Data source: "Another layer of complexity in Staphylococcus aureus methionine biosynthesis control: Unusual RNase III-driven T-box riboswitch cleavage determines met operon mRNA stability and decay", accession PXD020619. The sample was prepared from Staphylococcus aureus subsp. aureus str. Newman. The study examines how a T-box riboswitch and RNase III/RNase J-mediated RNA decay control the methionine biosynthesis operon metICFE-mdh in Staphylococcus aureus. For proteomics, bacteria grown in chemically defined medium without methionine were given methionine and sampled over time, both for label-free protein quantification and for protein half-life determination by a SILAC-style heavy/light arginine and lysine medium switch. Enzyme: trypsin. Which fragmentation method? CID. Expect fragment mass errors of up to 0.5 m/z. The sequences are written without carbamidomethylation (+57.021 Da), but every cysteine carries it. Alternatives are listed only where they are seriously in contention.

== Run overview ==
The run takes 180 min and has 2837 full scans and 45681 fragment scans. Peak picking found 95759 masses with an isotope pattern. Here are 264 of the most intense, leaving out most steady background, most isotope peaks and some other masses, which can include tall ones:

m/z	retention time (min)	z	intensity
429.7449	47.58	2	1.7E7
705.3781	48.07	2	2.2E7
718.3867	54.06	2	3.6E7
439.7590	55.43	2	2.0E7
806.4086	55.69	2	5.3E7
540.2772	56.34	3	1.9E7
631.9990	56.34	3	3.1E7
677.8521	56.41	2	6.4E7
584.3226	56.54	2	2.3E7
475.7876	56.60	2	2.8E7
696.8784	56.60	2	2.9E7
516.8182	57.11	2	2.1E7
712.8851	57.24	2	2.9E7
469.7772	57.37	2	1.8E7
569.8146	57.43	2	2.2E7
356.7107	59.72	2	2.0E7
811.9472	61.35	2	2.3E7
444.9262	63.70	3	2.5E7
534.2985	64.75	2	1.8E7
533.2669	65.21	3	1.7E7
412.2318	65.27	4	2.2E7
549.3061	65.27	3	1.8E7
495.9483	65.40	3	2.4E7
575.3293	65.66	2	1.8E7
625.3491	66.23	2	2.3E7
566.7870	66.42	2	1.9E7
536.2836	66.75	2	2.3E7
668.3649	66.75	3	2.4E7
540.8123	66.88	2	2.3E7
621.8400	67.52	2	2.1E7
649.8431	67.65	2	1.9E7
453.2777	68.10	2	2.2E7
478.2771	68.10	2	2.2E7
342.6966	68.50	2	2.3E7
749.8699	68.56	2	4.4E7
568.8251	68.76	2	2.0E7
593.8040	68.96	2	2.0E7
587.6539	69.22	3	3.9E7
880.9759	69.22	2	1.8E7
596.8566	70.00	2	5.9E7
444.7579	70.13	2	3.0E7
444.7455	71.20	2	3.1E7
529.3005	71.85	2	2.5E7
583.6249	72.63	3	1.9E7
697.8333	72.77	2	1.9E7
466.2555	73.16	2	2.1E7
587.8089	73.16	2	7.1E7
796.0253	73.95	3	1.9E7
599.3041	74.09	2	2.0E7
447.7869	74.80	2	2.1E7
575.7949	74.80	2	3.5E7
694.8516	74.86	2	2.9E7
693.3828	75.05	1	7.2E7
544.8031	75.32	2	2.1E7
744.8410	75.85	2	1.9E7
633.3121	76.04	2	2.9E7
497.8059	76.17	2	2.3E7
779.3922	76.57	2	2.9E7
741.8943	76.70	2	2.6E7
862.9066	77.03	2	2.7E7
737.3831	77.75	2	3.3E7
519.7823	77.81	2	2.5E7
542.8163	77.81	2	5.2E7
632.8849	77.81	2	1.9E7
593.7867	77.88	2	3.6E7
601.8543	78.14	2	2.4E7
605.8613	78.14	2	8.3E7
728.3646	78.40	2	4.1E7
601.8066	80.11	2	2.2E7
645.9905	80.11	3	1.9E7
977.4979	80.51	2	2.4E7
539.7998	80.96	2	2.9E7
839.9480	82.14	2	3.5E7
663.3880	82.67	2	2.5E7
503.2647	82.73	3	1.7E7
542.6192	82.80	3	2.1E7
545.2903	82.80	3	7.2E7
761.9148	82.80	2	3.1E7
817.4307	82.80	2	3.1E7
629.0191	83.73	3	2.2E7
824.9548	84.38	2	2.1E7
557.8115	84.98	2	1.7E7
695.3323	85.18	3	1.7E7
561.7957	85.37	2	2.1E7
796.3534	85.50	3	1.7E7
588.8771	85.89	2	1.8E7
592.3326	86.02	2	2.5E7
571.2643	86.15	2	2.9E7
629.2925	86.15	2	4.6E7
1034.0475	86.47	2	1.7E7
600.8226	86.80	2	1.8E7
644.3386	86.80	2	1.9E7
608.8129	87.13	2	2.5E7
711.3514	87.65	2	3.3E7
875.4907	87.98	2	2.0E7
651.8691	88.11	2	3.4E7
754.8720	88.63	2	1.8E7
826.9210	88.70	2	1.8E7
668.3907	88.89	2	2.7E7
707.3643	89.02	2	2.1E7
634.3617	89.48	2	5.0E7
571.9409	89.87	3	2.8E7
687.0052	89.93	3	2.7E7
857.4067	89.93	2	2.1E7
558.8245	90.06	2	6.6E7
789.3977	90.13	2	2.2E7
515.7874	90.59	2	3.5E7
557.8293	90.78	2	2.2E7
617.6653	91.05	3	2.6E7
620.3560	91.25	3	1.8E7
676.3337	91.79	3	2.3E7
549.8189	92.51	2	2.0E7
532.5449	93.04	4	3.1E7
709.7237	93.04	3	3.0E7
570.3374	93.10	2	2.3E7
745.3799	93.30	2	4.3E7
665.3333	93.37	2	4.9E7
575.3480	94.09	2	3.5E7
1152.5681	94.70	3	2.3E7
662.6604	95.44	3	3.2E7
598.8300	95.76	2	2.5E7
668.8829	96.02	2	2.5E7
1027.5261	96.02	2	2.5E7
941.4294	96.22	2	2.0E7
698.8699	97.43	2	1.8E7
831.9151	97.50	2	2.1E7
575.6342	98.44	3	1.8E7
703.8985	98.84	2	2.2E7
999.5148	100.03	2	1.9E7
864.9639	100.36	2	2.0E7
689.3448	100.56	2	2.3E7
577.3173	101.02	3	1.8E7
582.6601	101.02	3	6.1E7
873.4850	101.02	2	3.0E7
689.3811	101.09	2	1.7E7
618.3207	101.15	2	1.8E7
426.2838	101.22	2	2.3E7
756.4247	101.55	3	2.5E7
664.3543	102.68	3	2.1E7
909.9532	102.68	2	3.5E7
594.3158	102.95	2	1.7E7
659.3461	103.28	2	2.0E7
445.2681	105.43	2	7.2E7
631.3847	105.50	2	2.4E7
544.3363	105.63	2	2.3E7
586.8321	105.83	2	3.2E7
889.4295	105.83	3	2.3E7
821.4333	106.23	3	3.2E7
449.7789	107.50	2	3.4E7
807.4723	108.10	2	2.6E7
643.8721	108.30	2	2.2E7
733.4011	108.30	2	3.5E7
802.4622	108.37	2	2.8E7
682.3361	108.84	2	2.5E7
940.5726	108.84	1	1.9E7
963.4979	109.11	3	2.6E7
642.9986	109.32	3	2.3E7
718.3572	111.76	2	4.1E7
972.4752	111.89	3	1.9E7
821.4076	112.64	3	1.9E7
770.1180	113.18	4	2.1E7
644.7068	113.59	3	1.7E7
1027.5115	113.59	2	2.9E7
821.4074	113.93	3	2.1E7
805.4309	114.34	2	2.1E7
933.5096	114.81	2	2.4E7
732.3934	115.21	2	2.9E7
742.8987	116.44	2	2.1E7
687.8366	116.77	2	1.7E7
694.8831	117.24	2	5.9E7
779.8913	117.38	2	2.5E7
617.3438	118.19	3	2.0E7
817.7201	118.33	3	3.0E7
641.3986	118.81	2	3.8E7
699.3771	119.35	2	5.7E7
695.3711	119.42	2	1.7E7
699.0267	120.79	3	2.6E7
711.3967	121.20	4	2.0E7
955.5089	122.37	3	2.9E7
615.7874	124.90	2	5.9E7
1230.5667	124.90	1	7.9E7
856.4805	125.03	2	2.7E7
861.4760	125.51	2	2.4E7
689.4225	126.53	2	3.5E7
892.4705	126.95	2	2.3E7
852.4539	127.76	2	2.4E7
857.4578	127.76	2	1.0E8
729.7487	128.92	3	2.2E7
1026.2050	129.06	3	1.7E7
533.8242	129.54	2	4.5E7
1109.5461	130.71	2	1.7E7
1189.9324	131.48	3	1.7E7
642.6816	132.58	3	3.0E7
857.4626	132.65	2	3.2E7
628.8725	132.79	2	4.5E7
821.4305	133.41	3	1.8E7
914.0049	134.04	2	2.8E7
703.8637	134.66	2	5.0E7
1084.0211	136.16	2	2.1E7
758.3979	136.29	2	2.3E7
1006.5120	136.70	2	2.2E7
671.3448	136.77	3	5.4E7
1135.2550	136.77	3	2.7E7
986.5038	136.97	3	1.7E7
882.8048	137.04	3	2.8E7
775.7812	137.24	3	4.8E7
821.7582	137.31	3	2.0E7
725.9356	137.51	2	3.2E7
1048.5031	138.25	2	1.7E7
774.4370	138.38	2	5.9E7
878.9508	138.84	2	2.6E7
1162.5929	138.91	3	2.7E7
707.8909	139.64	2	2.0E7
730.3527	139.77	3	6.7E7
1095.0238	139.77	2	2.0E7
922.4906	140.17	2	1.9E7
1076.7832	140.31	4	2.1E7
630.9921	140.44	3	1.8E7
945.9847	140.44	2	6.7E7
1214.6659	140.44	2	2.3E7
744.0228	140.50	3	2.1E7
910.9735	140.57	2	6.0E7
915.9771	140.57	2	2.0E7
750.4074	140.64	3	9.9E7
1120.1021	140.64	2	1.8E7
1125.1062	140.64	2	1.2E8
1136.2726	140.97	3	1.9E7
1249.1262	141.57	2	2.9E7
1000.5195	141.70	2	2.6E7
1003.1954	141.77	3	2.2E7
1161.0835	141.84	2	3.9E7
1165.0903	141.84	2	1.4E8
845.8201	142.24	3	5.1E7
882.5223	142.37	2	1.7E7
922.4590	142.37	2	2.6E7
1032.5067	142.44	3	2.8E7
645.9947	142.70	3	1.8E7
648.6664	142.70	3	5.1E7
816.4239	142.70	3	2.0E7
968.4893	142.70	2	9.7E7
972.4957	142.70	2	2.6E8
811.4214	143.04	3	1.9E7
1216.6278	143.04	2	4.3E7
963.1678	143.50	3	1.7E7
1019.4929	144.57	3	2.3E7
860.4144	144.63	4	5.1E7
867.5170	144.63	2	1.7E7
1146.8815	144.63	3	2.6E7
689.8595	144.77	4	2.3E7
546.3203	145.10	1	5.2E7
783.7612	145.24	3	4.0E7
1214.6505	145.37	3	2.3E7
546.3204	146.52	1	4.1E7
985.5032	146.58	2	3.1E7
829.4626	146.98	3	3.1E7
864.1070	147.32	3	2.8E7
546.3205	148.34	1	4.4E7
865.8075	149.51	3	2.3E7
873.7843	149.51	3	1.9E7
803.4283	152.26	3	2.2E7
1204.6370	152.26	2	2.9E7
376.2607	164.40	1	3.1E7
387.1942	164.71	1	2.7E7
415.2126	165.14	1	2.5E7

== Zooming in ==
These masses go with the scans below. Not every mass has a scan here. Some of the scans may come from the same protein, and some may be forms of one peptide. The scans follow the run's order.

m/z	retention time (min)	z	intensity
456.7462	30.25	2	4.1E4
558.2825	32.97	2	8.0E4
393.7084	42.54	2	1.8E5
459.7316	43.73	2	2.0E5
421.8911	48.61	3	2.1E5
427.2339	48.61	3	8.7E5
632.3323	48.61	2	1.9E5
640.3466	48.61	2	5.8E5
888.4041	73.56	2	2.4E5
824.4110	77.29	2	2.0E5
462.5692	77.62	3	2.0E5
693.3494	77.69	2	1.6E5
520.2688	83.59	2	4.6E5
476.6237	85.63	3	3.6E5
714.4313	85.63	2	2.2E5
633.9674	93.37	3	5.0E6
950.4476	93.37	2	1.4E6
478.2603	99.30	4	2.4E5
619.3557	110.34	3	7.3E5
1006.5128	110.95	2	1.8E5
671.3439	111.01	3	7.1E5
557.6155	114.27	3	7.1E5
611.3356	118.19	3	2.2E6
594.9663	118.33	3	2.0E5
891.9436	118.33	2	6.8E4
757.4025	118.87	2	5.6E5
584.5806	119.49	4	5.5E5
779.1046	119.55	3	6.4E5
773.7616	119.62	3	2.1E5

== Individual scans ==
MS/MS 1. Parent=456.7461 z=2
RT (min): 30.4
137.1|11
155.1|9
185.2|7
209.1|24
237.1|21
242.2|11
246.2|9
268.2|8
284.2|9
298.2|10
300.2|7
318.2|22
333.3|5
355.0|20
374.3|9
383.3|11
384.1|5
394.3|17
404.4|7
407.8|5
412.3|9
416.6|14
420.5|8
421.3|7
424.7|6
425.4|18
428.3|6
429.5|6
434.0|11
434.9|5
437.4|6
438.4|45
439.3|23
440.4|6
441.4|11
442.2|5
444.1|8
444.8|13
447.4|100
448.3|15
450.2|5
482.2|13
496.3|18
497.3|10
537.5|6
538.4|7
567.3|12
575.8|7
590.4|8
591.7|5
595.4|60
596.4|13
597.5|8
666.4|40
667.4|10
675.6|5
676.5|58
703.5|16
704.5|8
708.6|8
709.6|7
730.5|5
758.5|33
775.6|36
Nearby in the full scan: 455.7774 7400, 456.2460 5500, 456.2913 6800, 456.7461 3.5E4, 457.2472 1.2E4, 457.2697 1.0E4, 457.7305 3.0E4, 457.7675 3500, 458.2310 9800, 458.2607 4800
Candidate: HVNMIYK[+8.0142] [98%]
Fragment assignments: 447.4 [prec-H2O++], 595.4 [b5+], 676.5 [y5+], 775.6 [y6+], 758.5 [b6+], 209.1 [a2+], 318.2 [y2+], 237.1 [b2+], 596.4 [b5+ iso1], 482.2 [b4+], 567.3 [a5+], 155.1 [y1+], 300.2 [y2-H2O+], 333.3 [b3-H2O+], 730.5 [a6+]

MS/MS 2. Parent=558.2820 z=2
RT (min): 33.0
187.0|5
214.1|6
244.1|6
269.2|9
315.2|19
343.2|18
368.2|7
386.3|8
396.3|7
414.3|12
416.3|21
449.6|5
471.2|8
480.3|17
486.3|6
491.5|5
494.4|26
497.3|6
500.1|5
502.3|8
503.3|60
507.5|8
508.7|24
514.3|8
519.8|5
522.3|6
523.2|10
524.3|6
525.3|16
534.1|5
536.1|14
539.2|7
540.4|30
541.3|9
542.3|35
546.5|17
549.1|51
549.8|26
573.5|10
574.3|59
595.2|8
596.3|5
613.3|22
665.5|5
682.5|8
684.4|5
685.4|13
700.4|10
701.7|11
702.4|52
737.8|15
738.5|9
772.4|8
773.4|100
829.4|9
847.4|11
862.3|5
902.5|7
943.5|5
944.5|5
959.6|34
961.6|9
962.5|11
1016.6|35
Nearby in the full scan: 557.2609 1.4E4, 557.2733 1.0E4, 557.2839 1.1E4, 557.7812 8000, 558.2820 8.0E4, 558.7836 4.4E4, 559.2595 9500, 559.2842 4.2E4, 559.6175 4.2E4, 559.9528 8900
Candidate: VGGEAQASFNK[+8.0142] [99%]
Fragment assignments: 773.4 [y7+], 503.3 [y4+], 574.3 [y5+], 702.4 [y6+], 549.1 [prec-H2O++], 1016.6 [y10+], 542.3 [b6+], 959.6 [y9+], 508.7 [y10++], 613.3 [b7+], 416.3 [y3+], 315.2 [a4+], 343.2 [b4+], 480.3 [y9++], 525.3 [b6-NH3+], 685.4 [y6-NH3+], 414.3 [b5+], 847.4 [b9+], 700.4 [b8+], 269.2 [y2+], 961.6 [b10+], 829.4 [b9-H2O+], 386.3 [a5+], 514.3 [a6+], 682.5 [b8-H2O+], 595.2 [b7-H2O+], 902.5 [y8+], 396.3 [b5-H2O+], 214.1 [b3+], 486.3 [y4-NH3+], 943.5 [b10-H2O+], 684.4 [y6-H2O+]

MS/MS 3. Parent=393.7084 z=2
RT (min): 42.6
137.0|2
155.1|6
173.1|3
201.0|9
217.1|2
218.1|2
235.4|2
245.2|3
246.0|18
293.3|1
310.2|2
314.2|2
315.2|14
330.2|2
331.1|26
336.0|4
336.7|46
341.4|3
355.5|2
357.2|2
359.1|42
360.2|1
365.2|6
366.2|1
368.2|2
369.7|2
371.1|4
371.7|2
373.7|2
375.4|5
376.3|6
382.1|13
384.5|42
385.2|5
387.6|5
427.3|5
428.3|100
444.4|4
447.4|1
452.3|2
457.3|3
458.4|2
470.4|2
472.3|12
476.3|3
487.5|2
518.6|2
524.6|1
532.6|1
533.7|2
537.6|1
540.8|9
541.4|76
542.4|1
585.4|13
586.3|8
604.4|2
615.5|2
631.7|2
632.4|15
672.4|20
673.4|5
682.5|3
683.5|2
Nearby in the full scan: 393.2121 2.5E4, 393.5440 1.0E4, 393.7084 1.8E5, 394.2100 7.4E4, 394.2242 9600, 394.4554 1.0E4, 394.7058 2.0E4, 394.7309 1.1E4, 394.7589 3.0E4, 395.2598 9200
Candidate: GGMILCK[+8.0142] [99%]
Fragment assignments: 428.3 [y3+], 541.4 [y4+], 336.7 [y5++], 384.5 [prec-H2O++], 359.1 [b4+], 672.4 [y5+], 246.0 [b3+], 632.4 [b6+], 315.2 [y2+], 472.3 [b5+], 155.1 [y1+], 365.2 [y6++], 673.4 [y5+ iso1], 542.4 [y4+ iso1], 360.2 [b4+ iso1]

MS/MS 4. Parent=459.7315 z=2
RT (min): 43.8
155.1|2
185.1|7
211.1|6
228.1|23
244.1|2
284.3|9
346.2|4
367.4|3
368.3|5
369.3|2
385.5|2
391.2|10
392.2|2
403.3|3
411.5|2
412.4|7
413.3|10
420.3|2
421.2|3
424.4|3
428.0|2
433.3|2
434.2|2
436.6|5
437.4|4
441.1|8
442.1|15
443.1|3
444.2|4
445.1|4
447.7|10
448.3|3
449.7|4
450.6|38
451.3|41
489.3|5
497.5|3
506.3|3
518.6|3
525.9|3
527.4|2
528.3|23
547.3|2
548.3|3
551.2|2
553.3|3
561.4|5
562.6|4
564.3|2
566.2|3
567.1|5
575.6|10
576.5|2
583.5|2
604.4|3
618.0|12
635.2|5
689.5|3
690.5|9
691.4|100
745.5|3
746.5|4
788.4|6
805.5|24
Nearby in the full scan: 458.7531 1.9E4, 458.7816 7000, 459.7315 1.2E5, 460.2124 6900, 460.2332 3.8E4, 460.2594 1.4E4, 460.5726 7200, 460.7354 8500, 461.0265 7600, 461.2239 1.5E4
Candidate: INYDEVR[+10.0083] [99%]
Fragment assignments: 691.4 [y5+], 450.6 [prec-H2O++], 805.5 [y6+], 528.3 [y4+], 228.1 [b2+], 413.3 [y3+], 391.2 [b3+], 284.3 [y2+], 185.1 [y1+], 788.4 [y6-NH3+], 211.1 [b2-NH3+], 489.3 [b4-NH3+], 506.3 [b4+], 392.2 [b3+ iso1]

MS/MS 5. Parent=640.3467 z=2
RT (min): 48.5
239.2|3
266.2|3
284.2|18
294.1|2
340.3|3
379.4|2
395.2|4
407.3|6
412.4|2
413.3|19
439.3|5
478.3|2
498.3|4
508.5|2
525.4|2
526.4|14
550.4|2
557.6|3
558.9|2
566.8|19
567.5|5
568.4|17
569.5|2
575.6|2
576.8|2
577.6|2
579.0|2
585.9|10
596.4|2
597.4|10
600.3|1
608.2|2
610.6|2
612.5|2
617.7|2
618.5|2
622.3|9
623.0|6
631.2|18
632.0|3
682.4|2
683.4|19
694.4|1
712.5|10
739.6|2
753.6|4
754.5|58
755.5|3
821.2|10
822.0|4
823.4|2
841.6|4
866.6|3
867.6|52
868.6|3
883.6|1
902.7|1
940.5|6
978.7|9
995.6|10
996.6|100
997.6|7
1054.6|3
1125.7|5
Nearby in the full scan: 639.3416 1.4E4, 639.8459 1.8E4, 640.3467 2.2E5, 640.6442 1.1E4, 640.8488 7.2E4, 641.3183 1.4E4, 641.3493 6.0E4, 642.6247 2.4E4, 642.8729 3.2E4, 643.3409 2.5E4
Candidate: FK[+8.0142]EIADEVNAK[+8.0142] [99%]
Fragment assignments: 996.6 [y9+], 754.5 [y7+], 867.6 [y8+], 413.3 [b3+], 566.8 [y10++], 683.4 [y6+], 631.2 [prec-H2O++], 284.2 [b2+], 568.4 [y5+], 526.4 [b4+], 597.4 [b5+], 712.5 [b6+], 978.7 [y9-H2O+], 997.6 [y9+ iso1], 940.5 [b8+], 1125.7 [b10+], 439.3 [y4+], 841.6 [b7+], 395.2 [b3-H2O+], 498.3 [a4+], 1054.6 [b9+], 755.5 [y7+ iso1], 868.6 [y8+ iso1], 340.3 [y3+], 266.2 [b2-H2O+], 823.4 [b7-H2O+], 694.4 [b6-H2O+]

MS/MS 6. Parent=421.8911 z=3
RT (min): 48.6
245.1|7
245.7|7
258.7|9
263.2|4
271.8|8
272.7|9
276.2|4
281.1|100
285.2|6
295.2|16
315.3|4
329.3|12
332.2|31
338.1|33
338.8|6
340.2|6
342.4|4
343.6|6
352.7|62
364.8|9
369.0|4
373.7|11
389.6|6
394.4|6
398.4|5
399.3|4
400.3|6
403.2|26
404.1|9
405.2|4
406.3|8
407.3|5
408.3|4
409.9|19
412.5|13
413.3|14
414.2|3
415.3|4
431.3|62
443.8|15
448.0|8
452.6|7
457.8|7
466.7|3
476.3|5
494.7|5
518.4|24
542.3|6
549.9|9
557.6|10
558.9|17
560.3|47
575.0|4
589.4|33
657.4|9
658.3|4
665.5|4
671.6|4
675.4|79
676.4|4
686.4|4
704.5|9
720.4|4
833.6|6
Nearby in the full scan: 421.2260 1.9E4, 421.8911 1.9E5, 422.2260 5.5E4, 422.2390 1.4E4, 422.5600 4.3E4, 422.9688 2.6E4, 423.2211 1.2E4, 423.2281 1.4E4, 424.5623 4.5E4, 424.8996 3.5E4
Candidate: FKEIADEVNAK [99%]
Fragment assignments: 281.1 [y5++], 675.4 [y6+], 431.3 [y4+], 352.7 [b6++], 560.3 [y5+], 338.1 [y6++], 589.4 [b5+], 332.2 [y3+], 518.4 [b4+], 558.9 [y10++], 295.2 [b5++], 413.3 [y4-H2O+], 329.3 [y6-H2O++], 373.7 [y7++], 657.4 [y6-H2O+], 704.5 [b6+], 364.8 [y7-H2O++], 549.9 [y10-H2O++], 833.6 [b7+], 686.4 [b6-H2O+], 676.4 [y6+ iso1], 276.2 [b2+], 414.2 [y4-H2O+ iso1]

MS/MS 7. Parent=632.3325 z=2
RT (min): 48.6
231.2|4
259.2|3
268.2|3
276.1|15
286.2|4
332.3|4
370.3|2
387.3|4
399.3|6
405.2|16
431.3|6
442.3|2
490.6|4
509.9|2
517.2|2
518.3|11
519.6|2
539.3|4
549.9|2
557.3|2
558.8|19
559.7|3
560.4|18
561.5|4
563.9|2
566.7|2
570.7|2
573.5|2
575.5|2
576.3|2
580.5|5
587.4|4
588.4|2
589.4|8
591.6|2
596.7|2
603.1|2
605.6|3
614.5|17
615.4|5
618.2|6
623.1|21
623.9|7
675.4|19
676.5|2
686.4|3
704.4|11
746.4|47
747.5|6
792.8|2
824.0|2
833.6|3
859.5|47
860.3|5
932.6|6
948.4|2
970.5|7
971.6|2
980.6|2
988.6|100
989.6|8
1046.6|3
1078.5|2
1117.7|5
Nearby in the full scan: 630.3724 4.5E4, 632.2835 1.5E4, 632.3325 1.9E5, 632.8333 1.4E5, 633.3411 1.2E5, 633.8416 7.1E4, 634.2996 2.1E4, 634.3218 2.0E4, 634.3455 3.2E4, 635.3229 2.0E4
The same neutral mass as scan 6, in a different charge state and at about the same time. Recurring here: that scan's b4+, b5+, b6+, y3+, y4+, y5+, y6+ and y10++.
Candidate: FKEIADEVNAK [99%]
Fragment assignments: 988.6 [y9+], 859.5 [y8+], 746.4 [y7+], 623.1 [prec-H2O++], 675.4 [y6+], 558.8 [y10++], 560.4 [y5+], 405.2 [b3+], 276.1 [b2+], 518.3 [b4+], 704.4 [b6+], 989.6 [y9+ iso1], 589.4 [b5+], 970.5 [y9-H2O+], 431.3 [y4+], 747.5 [y7+ iso1], 932.6 [b8+], 860.3 [y8+ iso1], 1117.7 [b10+], 387.3 [b3-H2O+], 332.3 [y3+], 561.5 [y5+ iso1], 686.4 [b6-H2O+], 1046.6 [b9+], 259.2 [b2-NH3+], 971.6 [y9-H2O+ iso1], 676.5 [y6+ iso1]

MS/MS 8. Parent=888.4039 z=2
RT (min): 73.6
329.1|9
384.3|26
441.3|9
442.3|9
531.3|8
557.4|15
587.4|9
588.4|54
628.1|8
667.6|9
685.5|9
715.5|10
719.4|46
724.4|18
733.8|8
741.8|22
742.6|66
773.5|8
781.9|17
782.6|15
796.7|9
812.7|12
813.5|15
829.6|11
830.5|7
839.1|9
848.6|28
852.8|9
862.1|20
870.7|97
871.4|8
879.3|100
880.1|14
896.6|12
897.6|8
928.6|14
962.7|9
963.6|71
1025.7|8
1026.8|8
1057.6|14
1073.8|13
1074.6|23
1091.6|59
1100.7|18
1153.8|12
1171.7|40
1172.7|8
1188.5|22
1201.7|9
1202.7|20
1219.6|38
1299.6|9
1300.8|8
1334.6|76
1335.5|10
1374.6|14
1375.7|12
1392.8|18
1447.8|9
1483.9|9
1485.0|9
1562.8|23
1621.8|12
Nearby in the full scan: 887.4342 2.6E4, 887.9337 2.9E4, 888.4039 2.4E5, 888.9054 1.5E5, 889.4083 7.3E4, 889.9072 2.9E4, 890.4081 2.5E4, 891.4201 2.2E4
Candidate: VNDLDQQDEMGFTQK[+8.0142] [99%]
Fragment assignments: 879.3 [prec-H2O++], 1334.6 [y11+], 963.6 [y8+], 1091.6 [y9+], 588.4 [y5+], 719.4 [y6+], 1219.6 [y10+], 848.6 [y7+], 384.3 [y3+], 1074.6 [y9-NH3+], 1562.8 [y13+], 1188.5 [b10+], 724.4 [y12++], 781.9 [y13++], 813.5 [b7+], 557.4 [b5+], 1374.6 [b12-H2O+], 928.6 [b8+], 1057.6 [b9+], 1375.7 [b12-H2O+ iso1], 1621.8 [b14+], 1335.5 [y11+ iso1], 329.1 [b3+], 1447.8 [y12+], 839.1 [y14++], 442.3 [b4+], 685.5 [b6+], 531.3 [y4+]

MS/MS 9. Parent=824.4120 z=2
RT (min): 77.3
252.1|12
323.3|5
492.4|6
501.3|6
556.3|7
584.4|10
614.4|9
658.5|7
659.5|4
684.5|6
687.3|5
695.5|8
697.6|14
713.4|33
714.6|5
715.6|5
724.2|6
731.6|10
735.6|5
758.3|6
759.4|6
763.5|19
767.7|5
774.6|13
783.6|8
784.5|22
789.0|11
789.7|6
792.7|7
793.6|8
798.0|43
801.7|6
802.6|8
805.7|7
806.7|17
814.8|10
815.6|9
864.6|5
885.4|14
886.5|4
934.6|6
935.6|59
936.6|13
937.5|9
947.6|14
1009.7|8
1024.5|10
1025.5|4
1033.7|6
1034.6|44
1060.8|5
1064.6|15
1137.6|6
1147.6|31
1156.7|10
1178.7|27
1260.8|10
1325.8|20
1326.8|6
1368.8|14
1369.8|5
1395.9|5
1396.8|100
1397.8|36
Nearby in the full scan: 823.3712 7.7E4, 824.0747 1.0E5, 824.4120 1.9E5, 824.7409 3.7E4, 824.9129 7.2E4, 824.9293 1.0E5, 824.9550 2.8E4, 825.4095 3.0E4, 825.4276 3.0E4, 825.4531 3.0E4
Candidate: VAGCIISYSGENELK[+8.0142] [99%]
Fragment assignments: 1034.6 [y9+], 1147.6 [y10+], 784.5 [y7+], 947.6 [y8+], 697.6 [y6+], 1260.8 [y11+], 614.4 [b6+], 1137.6 [b11+], 501.3 [b5+], 864.6 [b8+]

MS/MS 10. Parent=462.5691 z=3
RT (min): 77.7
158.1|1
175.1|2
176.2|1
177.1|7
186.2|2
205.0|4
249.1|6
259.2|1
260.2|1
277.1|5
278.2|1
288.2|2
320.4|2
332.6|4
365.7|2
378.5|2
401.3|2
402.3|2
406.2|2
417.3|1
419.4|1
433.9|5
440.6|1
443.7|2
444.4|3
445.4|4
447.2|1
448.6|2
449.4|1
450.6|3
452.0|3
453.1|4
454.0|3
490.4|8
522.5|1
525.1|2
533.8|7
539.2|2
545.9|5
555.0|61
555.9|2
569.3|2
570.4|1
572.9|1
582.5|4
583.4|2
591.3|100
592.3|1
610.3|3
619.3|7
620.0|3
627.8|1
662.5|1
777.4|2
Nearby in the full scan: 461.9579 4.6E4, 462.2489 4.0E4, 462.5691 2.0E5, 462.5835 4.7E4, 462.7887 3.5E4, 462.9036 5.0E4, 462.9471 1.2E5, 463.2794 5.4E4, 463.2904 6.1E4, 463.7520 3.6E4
Candidate: GFDEK[+8.0142]AFEEVAK[+8.0142] [99%]
Fragment assignments: 591.3 [y10++], 533.8 [y9++], 177.1 [a2+], 205.0 [b2+], 401.3 [y7++]

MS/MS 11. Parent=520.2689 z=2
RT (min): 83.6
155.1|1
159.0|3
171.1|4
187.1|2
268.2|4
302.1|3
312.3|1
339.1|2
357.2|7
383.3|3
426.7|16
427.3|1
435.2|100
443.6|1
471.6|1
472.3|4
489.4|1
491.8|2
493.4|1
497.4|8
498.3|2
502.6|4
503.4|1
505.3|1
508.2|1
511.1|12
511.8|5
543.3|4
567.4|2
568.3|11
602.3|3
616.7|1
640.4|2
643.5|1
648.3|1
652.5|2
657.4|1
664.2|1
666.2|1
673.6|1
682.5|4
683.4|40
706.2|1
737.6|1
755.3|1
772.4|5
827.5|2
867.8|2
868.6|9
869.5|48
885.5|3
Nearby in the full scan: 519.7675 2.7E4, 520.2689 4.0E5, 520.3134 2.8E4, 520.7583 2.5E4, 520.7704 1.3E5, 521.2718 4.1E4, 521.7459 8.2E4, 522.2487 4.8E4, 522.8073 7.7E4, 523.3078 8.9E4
Candidate: GLWDANDIK[+8.0142] [99%]
Fragment assignments: 435.2 [y7++], 869.5 [y7+], 683.4 [y6+], 426.7 [y7-H2O++ or y7-NH3++], 511.1 [prec-H2O++], 568.3 [y5+], 868.6 [b8-NH3+], 497.4 [y4+], 357.2 [b3+], 772.4 [b7+], 268.2 [y2+], 171.1 [b2+], 472.3 [b4+], 543.3 [b5+], 885.5 [b8+], 159.0 [imm. W], 383.3 [y3+], 339.1 [b3-H2O+], 491.8 [y8++], 498.3 [y4+ iso1]

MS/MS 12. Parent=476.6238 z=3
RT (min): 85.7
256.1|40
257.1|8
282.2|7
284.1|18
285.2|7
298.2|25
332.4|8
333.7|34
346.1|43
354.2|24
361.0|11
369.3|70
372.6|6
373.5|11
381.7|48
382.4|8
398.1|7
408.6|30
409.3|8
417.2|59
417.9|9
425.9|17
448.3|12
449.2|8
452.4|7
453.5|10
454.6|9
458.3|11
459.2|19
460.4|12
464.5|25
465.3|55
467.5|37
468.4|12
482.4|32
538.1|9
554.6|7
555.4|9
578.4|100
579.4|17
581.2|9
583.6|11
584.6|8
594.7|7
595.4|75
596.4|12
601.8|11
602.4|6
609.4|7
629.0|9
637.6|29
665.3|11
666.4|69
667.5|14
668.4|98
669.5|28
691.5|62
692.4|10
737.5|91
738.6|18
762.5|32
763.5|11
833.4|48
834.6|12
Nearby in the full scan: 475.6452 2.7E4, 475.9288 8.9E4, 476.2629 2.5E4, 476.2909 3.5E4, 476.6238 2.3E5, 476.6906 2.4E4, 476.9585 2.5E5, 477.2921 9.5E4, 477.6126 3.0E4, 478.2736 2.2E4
Candidate: K[+8.0142]VDNLLAAIQQAK[+8.0142] [99%]
Fragment assignments: 578.4 [b5+], 737.5 [y7+], 595.4 [y5+], 369.3 [y7++], 666.4 [y6+], 691.5 [b6+], 417.2 [b8++], 465.3 [b4+], 381.7 [b7++], 346.1 [b6++], 333.7 [y6++], 482.4 [y9++ or y4+], 762.5 [b7+], 637.6 [b12++ or y12-H2O++], 298.2 [y5++], 354.2 [y3+], 738.6 [y7+ iso1], 579.4 [b5+ iso1], 425.9 [y8++], 667.5 [y6+ iso1], 596.4 [y5+ iso1], 763.5 [b7+ iso1], 601.8 [b11++], 692.4 [b6+ iso1], 538.1 [b10++]

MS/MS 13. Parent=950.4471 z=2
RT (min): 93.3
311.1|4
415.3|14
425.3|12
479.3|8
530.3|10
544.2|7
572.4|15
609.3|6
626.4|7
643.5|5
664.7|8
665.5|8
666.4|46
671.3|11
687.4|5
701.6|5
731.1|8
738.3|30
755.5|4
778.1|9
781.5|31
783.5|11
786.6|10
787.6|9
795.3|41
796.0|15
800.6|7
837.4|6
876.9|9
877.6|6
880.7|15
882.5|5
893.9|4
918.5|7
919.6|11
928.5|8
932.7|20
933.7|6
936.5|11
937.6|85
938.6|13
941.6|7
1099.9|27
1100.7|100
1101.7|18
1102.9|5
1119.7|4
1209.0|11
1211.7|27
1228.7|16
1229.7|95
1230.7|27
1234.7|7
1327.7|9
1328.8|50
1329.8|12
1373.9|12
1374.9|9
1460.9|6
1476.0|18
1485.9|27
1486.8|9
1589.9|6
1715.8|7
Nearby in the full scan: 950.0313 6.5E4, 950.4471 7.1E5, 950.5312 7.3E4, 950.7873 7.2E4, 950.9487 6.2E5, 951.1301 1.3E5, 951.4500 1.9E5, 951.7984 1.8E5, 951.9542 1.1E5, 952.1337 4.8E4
Candidate: FYNFVEYGVDK[+8.0142]DTER[+10.0083] [99%]
Fragment assignments: 1100.7 [y9+], 1229.7 [y10+], 937.6 [y8+], 1328.8 [y11+], 666.4 [y5+], 795.3 [y13++], 781.5 [y6+], 1211.7 [y10-H2O+], 1230.7 [y10+ iso1], 1485.9 [b12+], 1101.7 [y9+ iso1], 1476.0 [y12+], 572.4 [b4+], 880.7 [y7+], 415.3 [y3+], 938.6 [y8+ iso1], 1329.8 [y11+ iso1], 425.3 [b3+], 783.5 [b6-NH3+], 919.6 [y8-H2O+], 671.3 [b5+], 530.3 [y4+], 786.6 [y13-H2O++], 1486.8 [b12+ iso1], 1715.8 [b14+], 941.6 [prec-H2O++], 800.6 [b6+], 1234.7 [b10+], 1589.9 [y13+], 643.5 [a5+], 1119.7 [b9+], 311.1 [b2+]

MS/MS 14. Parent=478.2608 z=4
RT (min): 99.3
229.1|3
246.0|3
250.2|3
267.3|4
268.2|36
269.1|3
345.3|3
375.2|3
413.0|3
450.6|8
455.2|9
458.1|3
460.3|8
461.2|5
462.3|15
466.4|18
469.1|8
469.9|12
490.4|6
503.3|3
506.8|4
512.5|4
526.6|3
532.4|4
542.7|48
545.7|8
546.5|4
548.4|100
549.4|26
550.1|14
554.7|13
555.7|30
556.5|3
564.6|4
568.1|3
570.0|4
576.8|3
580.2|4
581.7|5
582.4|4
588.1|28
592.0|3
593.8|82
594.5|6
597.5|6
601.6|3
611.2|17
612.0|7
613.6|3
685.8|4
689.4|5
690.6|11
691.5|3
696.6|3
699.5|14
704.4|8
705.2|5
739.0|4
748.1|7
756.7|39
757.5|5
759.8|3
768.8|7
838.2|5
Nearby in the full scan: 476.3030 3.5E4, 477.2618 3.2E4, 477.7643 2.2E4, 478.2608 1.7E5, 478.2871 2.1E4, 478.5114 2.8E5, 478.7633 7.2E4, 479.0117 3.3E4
Candidate: MNEQWLEHLPLK[+8.0142]DIK[+8.0142] [99%]
Fragment assignments: 548.4 [b13+++], 593.8 [y14+++], 268.2 [y2+], 555.7 [y13+++], 466.4 [b7++], 611.2 [y10++], 554.7 [y9++], 490.4 [y8++], 689.4 [b5+], 246.0 [b2+], 375.2 [b3+], 503.3 [b4+]

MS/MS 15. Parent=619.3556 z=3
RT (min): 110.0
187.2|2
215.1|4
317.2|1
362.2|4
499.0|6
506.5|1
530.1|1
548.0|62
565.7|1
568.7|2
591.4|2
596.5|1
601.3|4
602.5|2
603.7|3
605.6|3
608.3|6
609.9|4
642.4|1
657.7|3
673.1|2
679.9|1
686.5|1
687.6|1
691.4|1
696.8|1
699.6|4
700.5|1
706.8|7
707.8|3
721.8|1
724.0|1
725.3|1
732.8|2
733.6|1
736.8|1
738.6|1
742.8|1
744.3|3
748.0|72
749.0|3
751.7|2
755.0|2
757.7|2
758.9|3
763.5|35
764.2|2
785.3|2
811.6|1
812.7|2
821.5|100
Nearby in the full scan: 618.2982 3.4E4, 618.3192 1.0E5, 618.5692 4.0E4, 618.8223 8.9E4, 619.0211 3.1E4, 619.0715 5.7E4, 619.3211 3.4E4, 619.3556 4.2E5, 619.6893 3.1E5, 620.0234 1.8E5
Candidate: TIFPGIQGGPLEHVIAAK[+8.0142] [75%]
Fragment assignments: 821.5 [y16++], 748.0 [y15++], 548.0 [y16+++], 362.2 [b3+], 699.6 [y14++], 215.1 [b2+], 187.2 [a2+]

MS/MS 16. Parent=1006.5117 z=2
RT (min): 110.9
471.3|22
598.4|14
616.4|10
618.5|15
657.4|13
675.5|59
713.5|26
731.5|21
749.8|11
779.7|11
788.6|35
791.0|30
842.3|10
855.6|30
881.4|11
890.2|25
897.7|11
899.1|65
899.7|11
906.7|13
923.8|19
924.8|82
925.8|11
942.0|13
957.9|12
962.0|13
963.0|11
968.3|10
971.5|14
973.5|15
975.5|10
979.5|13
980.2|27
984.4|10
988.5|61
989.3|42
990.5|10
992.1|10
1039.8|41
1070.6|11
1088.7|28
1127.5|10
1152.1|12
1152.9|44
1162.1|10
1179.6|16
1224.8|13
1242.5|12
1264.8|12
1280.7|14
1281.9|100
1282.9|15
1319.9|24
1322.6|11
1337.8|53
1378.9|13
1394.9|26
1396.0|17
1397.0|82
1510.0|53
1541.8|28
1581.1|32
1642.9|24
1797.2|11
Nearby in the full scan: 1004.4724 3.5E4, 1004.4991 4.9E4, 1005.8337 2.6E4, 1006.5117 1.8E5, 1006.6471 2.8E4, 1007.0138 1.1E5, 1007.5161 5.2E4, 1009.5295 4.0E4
Candidate: SQSEALDELDK[+8.0142]LGFTTNK[+8.0142] [99%]
Fragment assignments: 1281.9 [y11+], 924.8 [y8+], 1397.0 [y12+], 899.1 [y16++], 675.5 [y6+], 1337.8 [b12+], 1510.0 [y13+], 1152.9 [y10+], 1039.8 [y9+], 788.6 [y7+], 1581.1 [y14+], 791.0 [y14++], 855.6 [y15++], 1541.8 [b14+], 1088.7 [b10+], 1394.9 [b13+], 713.5 [b7-H2O+], 1642.9 [b15+], 1319.9 [b12-H2O+], 471.3 [y4+], 731.5 [b7+], 1396.0 [b13+ iso1], 973.5 [b9+], 618.5 [y5+], 1282.9 [y11+ iso1], 598.4 [b6-H2O+], 1224.8 [b11+], 1378.9 [y12-H2O+], 906.7 [y8-H2O+], 1264.8 [y11-NH3+], 925.8 [y8+ iso1], 1797.2 [y16+], 1070.6 [b10-H2O+], 616.4 [b6+]

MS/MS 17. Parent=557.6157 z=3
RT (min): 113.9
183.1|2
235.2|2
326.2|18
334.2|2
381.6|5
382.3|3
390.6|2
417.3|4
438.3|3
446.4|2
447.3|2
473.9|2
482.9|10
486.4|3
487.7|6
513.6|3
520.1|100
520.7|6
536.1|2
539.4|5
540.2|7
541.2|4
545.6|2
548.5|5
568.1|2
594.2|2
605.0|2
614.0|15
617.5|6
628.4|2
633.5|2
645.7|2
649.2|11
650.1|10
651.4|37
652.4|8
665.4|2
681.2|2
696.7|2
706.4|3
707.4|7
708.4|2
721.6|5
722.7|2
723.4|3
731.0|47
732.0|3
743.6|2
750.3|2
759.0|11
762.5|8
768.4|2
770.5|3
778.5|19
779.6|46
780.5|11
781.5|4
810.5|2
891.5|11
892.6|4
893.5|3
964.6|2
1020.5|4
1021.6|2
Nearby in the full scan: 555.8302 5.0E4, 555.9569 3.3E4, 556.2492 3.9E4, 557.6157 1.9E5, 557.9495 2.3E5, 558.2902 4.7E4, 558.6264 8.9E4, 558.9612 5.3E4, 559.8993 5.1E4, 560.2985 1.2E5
Candidate: M[+15.9949]LLLYEAGIGTCWK [99%]
Fragment assignments: 779.6 [b6+], 651.4 [y5+], 326.2 [y5++ or b5++], 780.5 [b6+ iso1], 649.2 [y11++], 652.4 [y5+ iso1], 539.4 [b10++], 1020.5 [b9+]

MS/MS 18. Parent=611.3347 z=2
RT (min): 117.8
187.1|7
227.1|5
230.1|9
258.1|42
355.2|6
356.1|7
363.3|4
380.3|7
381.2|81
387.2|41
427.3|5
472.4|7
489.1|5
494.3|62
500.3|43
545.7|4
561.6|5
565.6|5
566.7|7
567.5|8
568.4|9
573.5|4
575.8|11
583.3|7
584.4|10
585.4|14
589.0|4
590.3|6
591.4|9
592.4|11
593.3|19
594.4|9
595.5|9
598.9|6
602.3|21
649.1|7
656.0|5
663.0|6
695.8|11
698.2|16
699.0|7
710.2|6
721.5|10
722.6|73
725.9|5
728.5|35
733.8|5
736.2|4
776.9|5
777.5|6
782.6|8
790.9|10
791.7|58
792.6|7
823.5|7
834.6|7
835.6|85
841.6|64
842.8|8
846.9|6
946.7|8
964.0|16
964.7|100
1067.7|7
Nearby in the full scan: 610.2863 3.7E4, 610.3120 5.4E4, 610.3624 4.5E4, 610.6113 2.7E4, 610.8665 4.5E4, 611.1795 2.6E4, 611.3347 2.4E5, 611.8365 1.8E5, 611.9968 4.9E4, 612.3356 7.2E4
Candidate: AWELLDLPEK[+8.0142] [99%]
Fragment assignments: 964.7 [y8+], 835.6 [y7+], 381.2 [y3+], 722.6 [y6+], 841.6 [b7+], 494.3 [y4+], 500.3 [b4+], 258.1 [b2+], 387.2 [b3+], 728.5 [b6+], 602.3 [prec-H2O++], 585.4 [a5+], 575.8 [y9++], 592.4 [y5-NH3+], 591.4 [y5-H2O+], 595.5 [b5-H2O+], 230.1 [a2+], 946.7 [y8-H2O+], 823.5 [b7-H2O+], 1067.7 [b9+], 472.4 [a4+], 363.3 [y3-H2O+]

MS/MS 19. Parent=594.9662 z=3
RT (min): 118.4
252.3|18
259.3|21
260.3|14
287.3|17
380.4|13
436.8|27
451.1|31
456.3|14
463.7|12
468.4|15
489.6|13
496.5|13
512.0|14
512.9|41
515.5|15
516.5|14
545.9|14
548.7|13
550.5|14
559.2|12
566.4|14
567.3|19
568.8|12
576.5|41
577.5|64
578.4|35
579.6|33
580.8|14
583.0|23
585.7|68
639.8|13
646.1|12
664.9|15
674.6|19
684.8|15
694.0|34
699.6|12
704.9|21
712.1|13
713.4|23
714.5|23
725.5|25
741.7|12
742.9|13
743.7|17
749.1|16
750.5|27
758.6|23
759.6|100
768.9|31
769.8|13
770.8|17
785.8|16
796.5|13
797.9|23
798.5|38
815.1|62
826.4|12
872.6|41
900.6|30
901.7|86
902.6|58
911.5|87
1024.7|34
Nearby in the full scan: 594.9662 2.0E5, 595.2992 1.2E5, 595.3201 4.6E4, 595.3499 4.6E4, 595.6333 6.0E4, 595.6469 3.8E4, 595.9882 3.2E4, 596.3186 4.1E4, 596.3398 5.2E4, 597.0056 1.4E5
Candidate: DMHIDDALLYQAIEK[+8.0142] [99%]
Fragment assignments: 759.6 [y6+], 911.5 [b8+], 815.1 [b14++], 512.9 [b9++], 872.6 [y7+], 798.5 [b7+], 1024.7 [b9+], 694.0 [b12++], 768.9 [y13++], 436.8 [y7++], 750.5 [b13++], 468.4 [y4+], 456.3 [b8++], 380.4 [y6++ or y3-NH3+]

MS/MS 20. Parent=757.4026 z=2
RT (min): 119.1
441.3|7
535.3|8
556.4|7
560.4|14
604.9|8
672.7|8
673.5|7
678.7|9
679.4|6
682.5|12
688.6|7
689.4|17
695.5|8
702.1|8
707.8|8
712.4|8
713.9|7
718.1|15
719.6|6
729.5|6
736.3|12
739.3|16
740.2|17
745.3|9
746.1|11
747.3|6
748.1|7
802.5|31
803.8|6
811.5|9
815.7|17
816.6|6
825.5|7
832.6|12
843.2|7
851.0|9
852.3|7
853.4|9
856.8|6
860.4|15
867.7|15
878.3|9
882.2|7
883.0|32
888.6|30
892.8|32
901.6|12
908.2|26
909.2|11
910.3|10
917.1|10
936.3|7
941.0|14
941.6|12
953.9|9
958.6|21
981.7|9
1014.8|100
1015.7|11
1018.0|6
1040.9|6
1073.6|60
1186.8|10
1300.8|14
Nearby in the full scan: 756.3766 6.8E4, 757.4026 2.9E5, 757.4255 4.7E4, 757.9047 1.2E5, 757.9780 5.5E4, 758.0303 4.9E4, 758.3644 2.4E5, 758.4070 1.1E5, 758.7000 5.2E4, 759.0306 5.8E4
Candidate: VNNIDGVLEYIEK[+8.0142] [99%]
Fragment assignments: 1073.6 [y9+], 802.5 [y6+], 958.6 [y8+], 689.4 [y5+], 1300.8 [y11+], 560.4 [y4+], 901.6 [y7+], 941.6 [y8-NH3+], 1186.8 [y10+], 695.5 [b7-NH3+], 712.4 [b7+], 441.3 [b4+], 556.4 [b5+], 825.5 [b8+]

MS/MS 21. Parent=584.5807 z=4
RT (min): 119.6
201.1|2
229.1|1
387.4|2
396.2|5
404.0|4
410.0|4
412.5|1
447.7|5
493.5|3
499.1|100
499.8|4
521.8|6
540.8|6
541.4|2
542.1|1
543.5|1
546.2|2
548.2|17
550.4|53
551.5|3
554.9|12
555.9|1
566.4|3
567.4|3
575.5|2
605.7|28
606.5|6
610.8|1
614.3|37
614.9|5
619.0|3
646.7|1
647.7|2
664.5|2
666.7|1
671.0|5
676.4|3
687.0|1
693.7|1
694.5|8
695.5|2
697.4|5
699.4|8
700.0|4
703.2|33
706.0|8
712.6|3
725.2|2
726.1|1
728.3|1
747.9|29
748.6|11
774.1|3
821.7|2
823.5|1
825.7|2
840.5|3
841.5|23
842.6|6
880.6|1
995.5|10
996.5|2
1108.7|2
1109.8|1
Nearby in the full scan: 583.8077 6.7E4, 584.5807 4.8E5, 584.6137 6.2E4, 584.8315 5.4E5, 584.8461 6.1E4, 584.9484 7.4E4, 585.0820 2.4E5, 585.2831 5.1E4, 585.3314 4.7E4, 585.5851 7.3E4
Candidate: DIDK[+8.0142]TIFPGIQGGPLEHVIAAK[+8.0142] [99%]
Fragment assignments: 499.1 [y15+++], 550.4 [y11++], 614.3 [y12++], 703.2 [y20+++], 747.9 [y15++], 605.7 [y12-H2O++ or y12-NH3++], 841.5 [b7+], 548.2 [y16+++], 554.9 [b10++], 995.5 [b9+], 694.5 [b6+], 699.4 [y14++], 842.6 [b7+ iso1], 521.8 [y10++], 671.0 [y13++], 619.0 [b11++], 201.1 [a2+], 541.4 [y11-H2O++], 996.5 [b9+ iso1], 695.5 [b6+ iso1]

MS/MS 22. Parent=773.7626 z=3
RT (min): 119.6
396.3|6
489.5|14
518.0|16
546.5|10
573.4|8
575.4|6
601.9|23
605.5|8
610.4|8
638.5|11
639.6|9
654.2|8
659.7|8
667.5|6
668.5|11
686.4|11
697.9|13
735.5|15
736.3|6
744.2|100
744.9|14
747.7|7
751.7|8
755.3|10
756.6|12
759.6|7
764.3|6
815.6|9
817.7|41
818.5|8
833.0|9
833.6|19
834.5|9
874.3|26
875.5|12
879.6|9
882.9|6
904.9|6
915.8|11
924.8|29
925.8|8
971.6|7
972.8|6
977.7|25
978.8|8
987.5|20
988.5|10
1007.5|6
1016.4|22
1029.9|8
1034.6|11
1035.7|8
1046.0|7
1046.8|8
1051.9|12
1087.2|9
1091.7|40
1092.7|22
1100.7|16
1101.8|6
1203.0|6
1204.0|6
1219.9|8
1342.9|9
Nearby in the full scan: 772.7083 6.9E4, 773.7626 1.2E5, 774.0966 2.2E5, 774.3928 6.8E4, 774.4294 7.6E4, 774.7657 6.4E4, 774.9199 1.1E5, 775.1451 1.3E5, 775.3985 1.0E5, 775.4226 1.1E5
Candidate: DIDKTIFPGIQGGPLEHVIAAK [99%]
Fragment assignments: 744.2 [y15++], 817.7 [y16++], 1091.7 [y11+], 924.8 [y18++], 874.3 [y17++], 977.7 [y9+], 1092.7 [y11+ iso1], 1016.4 [b19++], 987.5 [b9+], 833.6 [b7+], 518.0 [y10++], 1100.7 [b10+], 489.5 [y9++], 697.9 [y20+++], 1051.9 [b20++], 668.5 [b6-H2O+], 686.4 [b6+], 638.5 [y6+], 1034.6 [y10+], 915.8 [y18-H2O++], 546.5 [y11++], 988.5 [b9+ iso1], 1087.2 [b21++], 834.5 [b7+ iso1], 815.6 [b7-H2O+], 1342.9 [b13+], 610.4 [y12++], 659.7 [y19+++], 978.8 [y9+ iso1], 1035.7 [y10+ iso1], 573.4 [b5+], 1219.9 [y12+], 1101.8 [b10+ iso1]

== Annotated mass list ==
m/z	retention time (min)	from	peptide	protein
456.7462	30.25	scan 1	HVNMIYK[+8.0142]	ligA
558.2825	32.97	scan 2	VGGEAQASFNK[+8.0142]	ligA
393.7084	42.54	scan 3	GGMILCK[+8.0142]	glyA
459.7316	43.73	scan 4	INYDEVR[+10.0083]	glyA
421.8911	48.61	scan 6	FKEIADEVNAK	glyA
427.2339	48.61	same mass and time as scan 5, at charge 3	FK[+8.0142]EIADEVNAK[+8.0142]	glyA
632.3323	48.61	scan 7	FKEIADEVNAK	glyA
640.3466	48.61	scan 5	FK[+8.0142]EIADEVNAK[+8.0142]	glyA
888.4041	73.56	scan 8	VNDLDQQDEMGFTQK[+8.0142]	ligA
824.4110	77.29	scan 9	VAGCIISYSGENELK[+8.0142]	Uncharacterized protein (A0A0H3KC04)
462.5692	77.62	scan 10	GFDEK[+8.0142]AFEEVAK[+8.0142]	glyA
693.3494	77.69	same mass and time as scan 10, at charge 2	GFDEK[+8.0142]AFEEVAK[+8.0142]	glyA
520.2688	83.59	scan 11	GLWDANDIK[+8.0142]	Fructosamine kinase family protein (A0A0H3KF91)
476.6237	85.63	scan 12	K[+8.0142]VDNLLAAIQQAK[+8.0142]	ligA
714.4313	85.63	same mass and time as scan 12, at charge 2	K[+8.0142]VDNLLAAIQQAK[+8.0142]	ligA
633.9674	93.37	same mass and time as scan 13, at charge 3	FYNFVEYGVDK[+8.0142]DTER[+10.0083]	glyA
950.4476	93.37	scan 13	FYNFVEYGVDK[+8.0142]DTER[+10.0083]	glyA
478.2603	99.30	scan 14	MNEQWLEHLPLK[+8.0142]DIK[+8.0142]	Fructosamine kinase family protein (A0A0H3KF91)
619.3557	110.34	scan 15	TIFPGIQGGPLEHVIAAK[+8.0142] (uncertain)	glyA, if the peptide is right
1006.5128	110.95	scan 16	SQSEALDELDK[+8.0142]LGFTTNK[+8.0142]	ligA
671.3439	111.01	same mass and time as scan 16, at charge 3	SQSEALDELDK[+8.0142]LGFTTNK[+8.0142]	ligA
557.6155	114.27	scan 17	M[+15.9949]LLLYEAGIGTCWK	Nitroreductase family protein (A0A0H3KBN0)
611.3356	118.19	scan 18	AWELLDLPEK[+8.0142]	Uncharacterized protein (A0A0H3KC04)
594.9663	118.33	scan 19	DMHIDDALLYQAIEK[+8.0142]	Nitroreductase family protein (A0A0H3KBN0)
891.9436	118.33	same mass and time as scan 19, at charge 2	DMHIDDALLYQAIEK[+8.0142]	Nitroreductase family protein (A0A0H3KBN0)
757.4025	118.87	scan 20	VNNIDGVLEYIEK[+8.0142]	ligA
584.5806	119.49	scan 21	DIDK[+8.0142]TIFPGIQGGPLEHVIAAK[+8.0142]	glyA
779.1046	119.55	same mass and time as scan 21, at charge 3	DIDK[+8.0142]TIFPGIQGGPLEHVIAAK[+8.0142]	glyA
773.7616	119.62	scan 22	DIDKTIFPGIQGGPLEHVIAAK	glyA

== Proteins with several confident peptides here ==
- Scans 1, 2, 8, 12, 16 and 20: 6 peptides of DNA ligase (ligA, A6QID2). These scans cover residues 62-72, 231-248, 253-265, 284-298, 484-496 and 572-578 of its 667 residues.
- Scans 3, 4, 5, 6, 7, 10, 13, 21 and 22: 6 peptides of Serine hydroxymethyltransferase (glyA, A6QIV7). These scans cover residues 135-156, 183-193, 233-239, 245-266 and 368-379 of its 412 residues. Scan 15 may belong here too.
- Scans 9 and 18: 2 peptides of Uncharacterized protein (NWMN_0910, A0A0H3KC04). These scans cover residues 66-80 and 84-93 of its 183 residues.
- Scans 11 and 14: 2 peptides of Fructosamine kinase family protein (NWMN_2487, A0A0H3KF91). These scans cover residues 1-15 and 157-165 of its 288 residues.
- Scans 17 and 19: 2 peptides of Nitroreductase family protein (NWMN_0773, A0A0H3KBN0). These scans cover residues 19-33 and 117-130 of its 179 residues.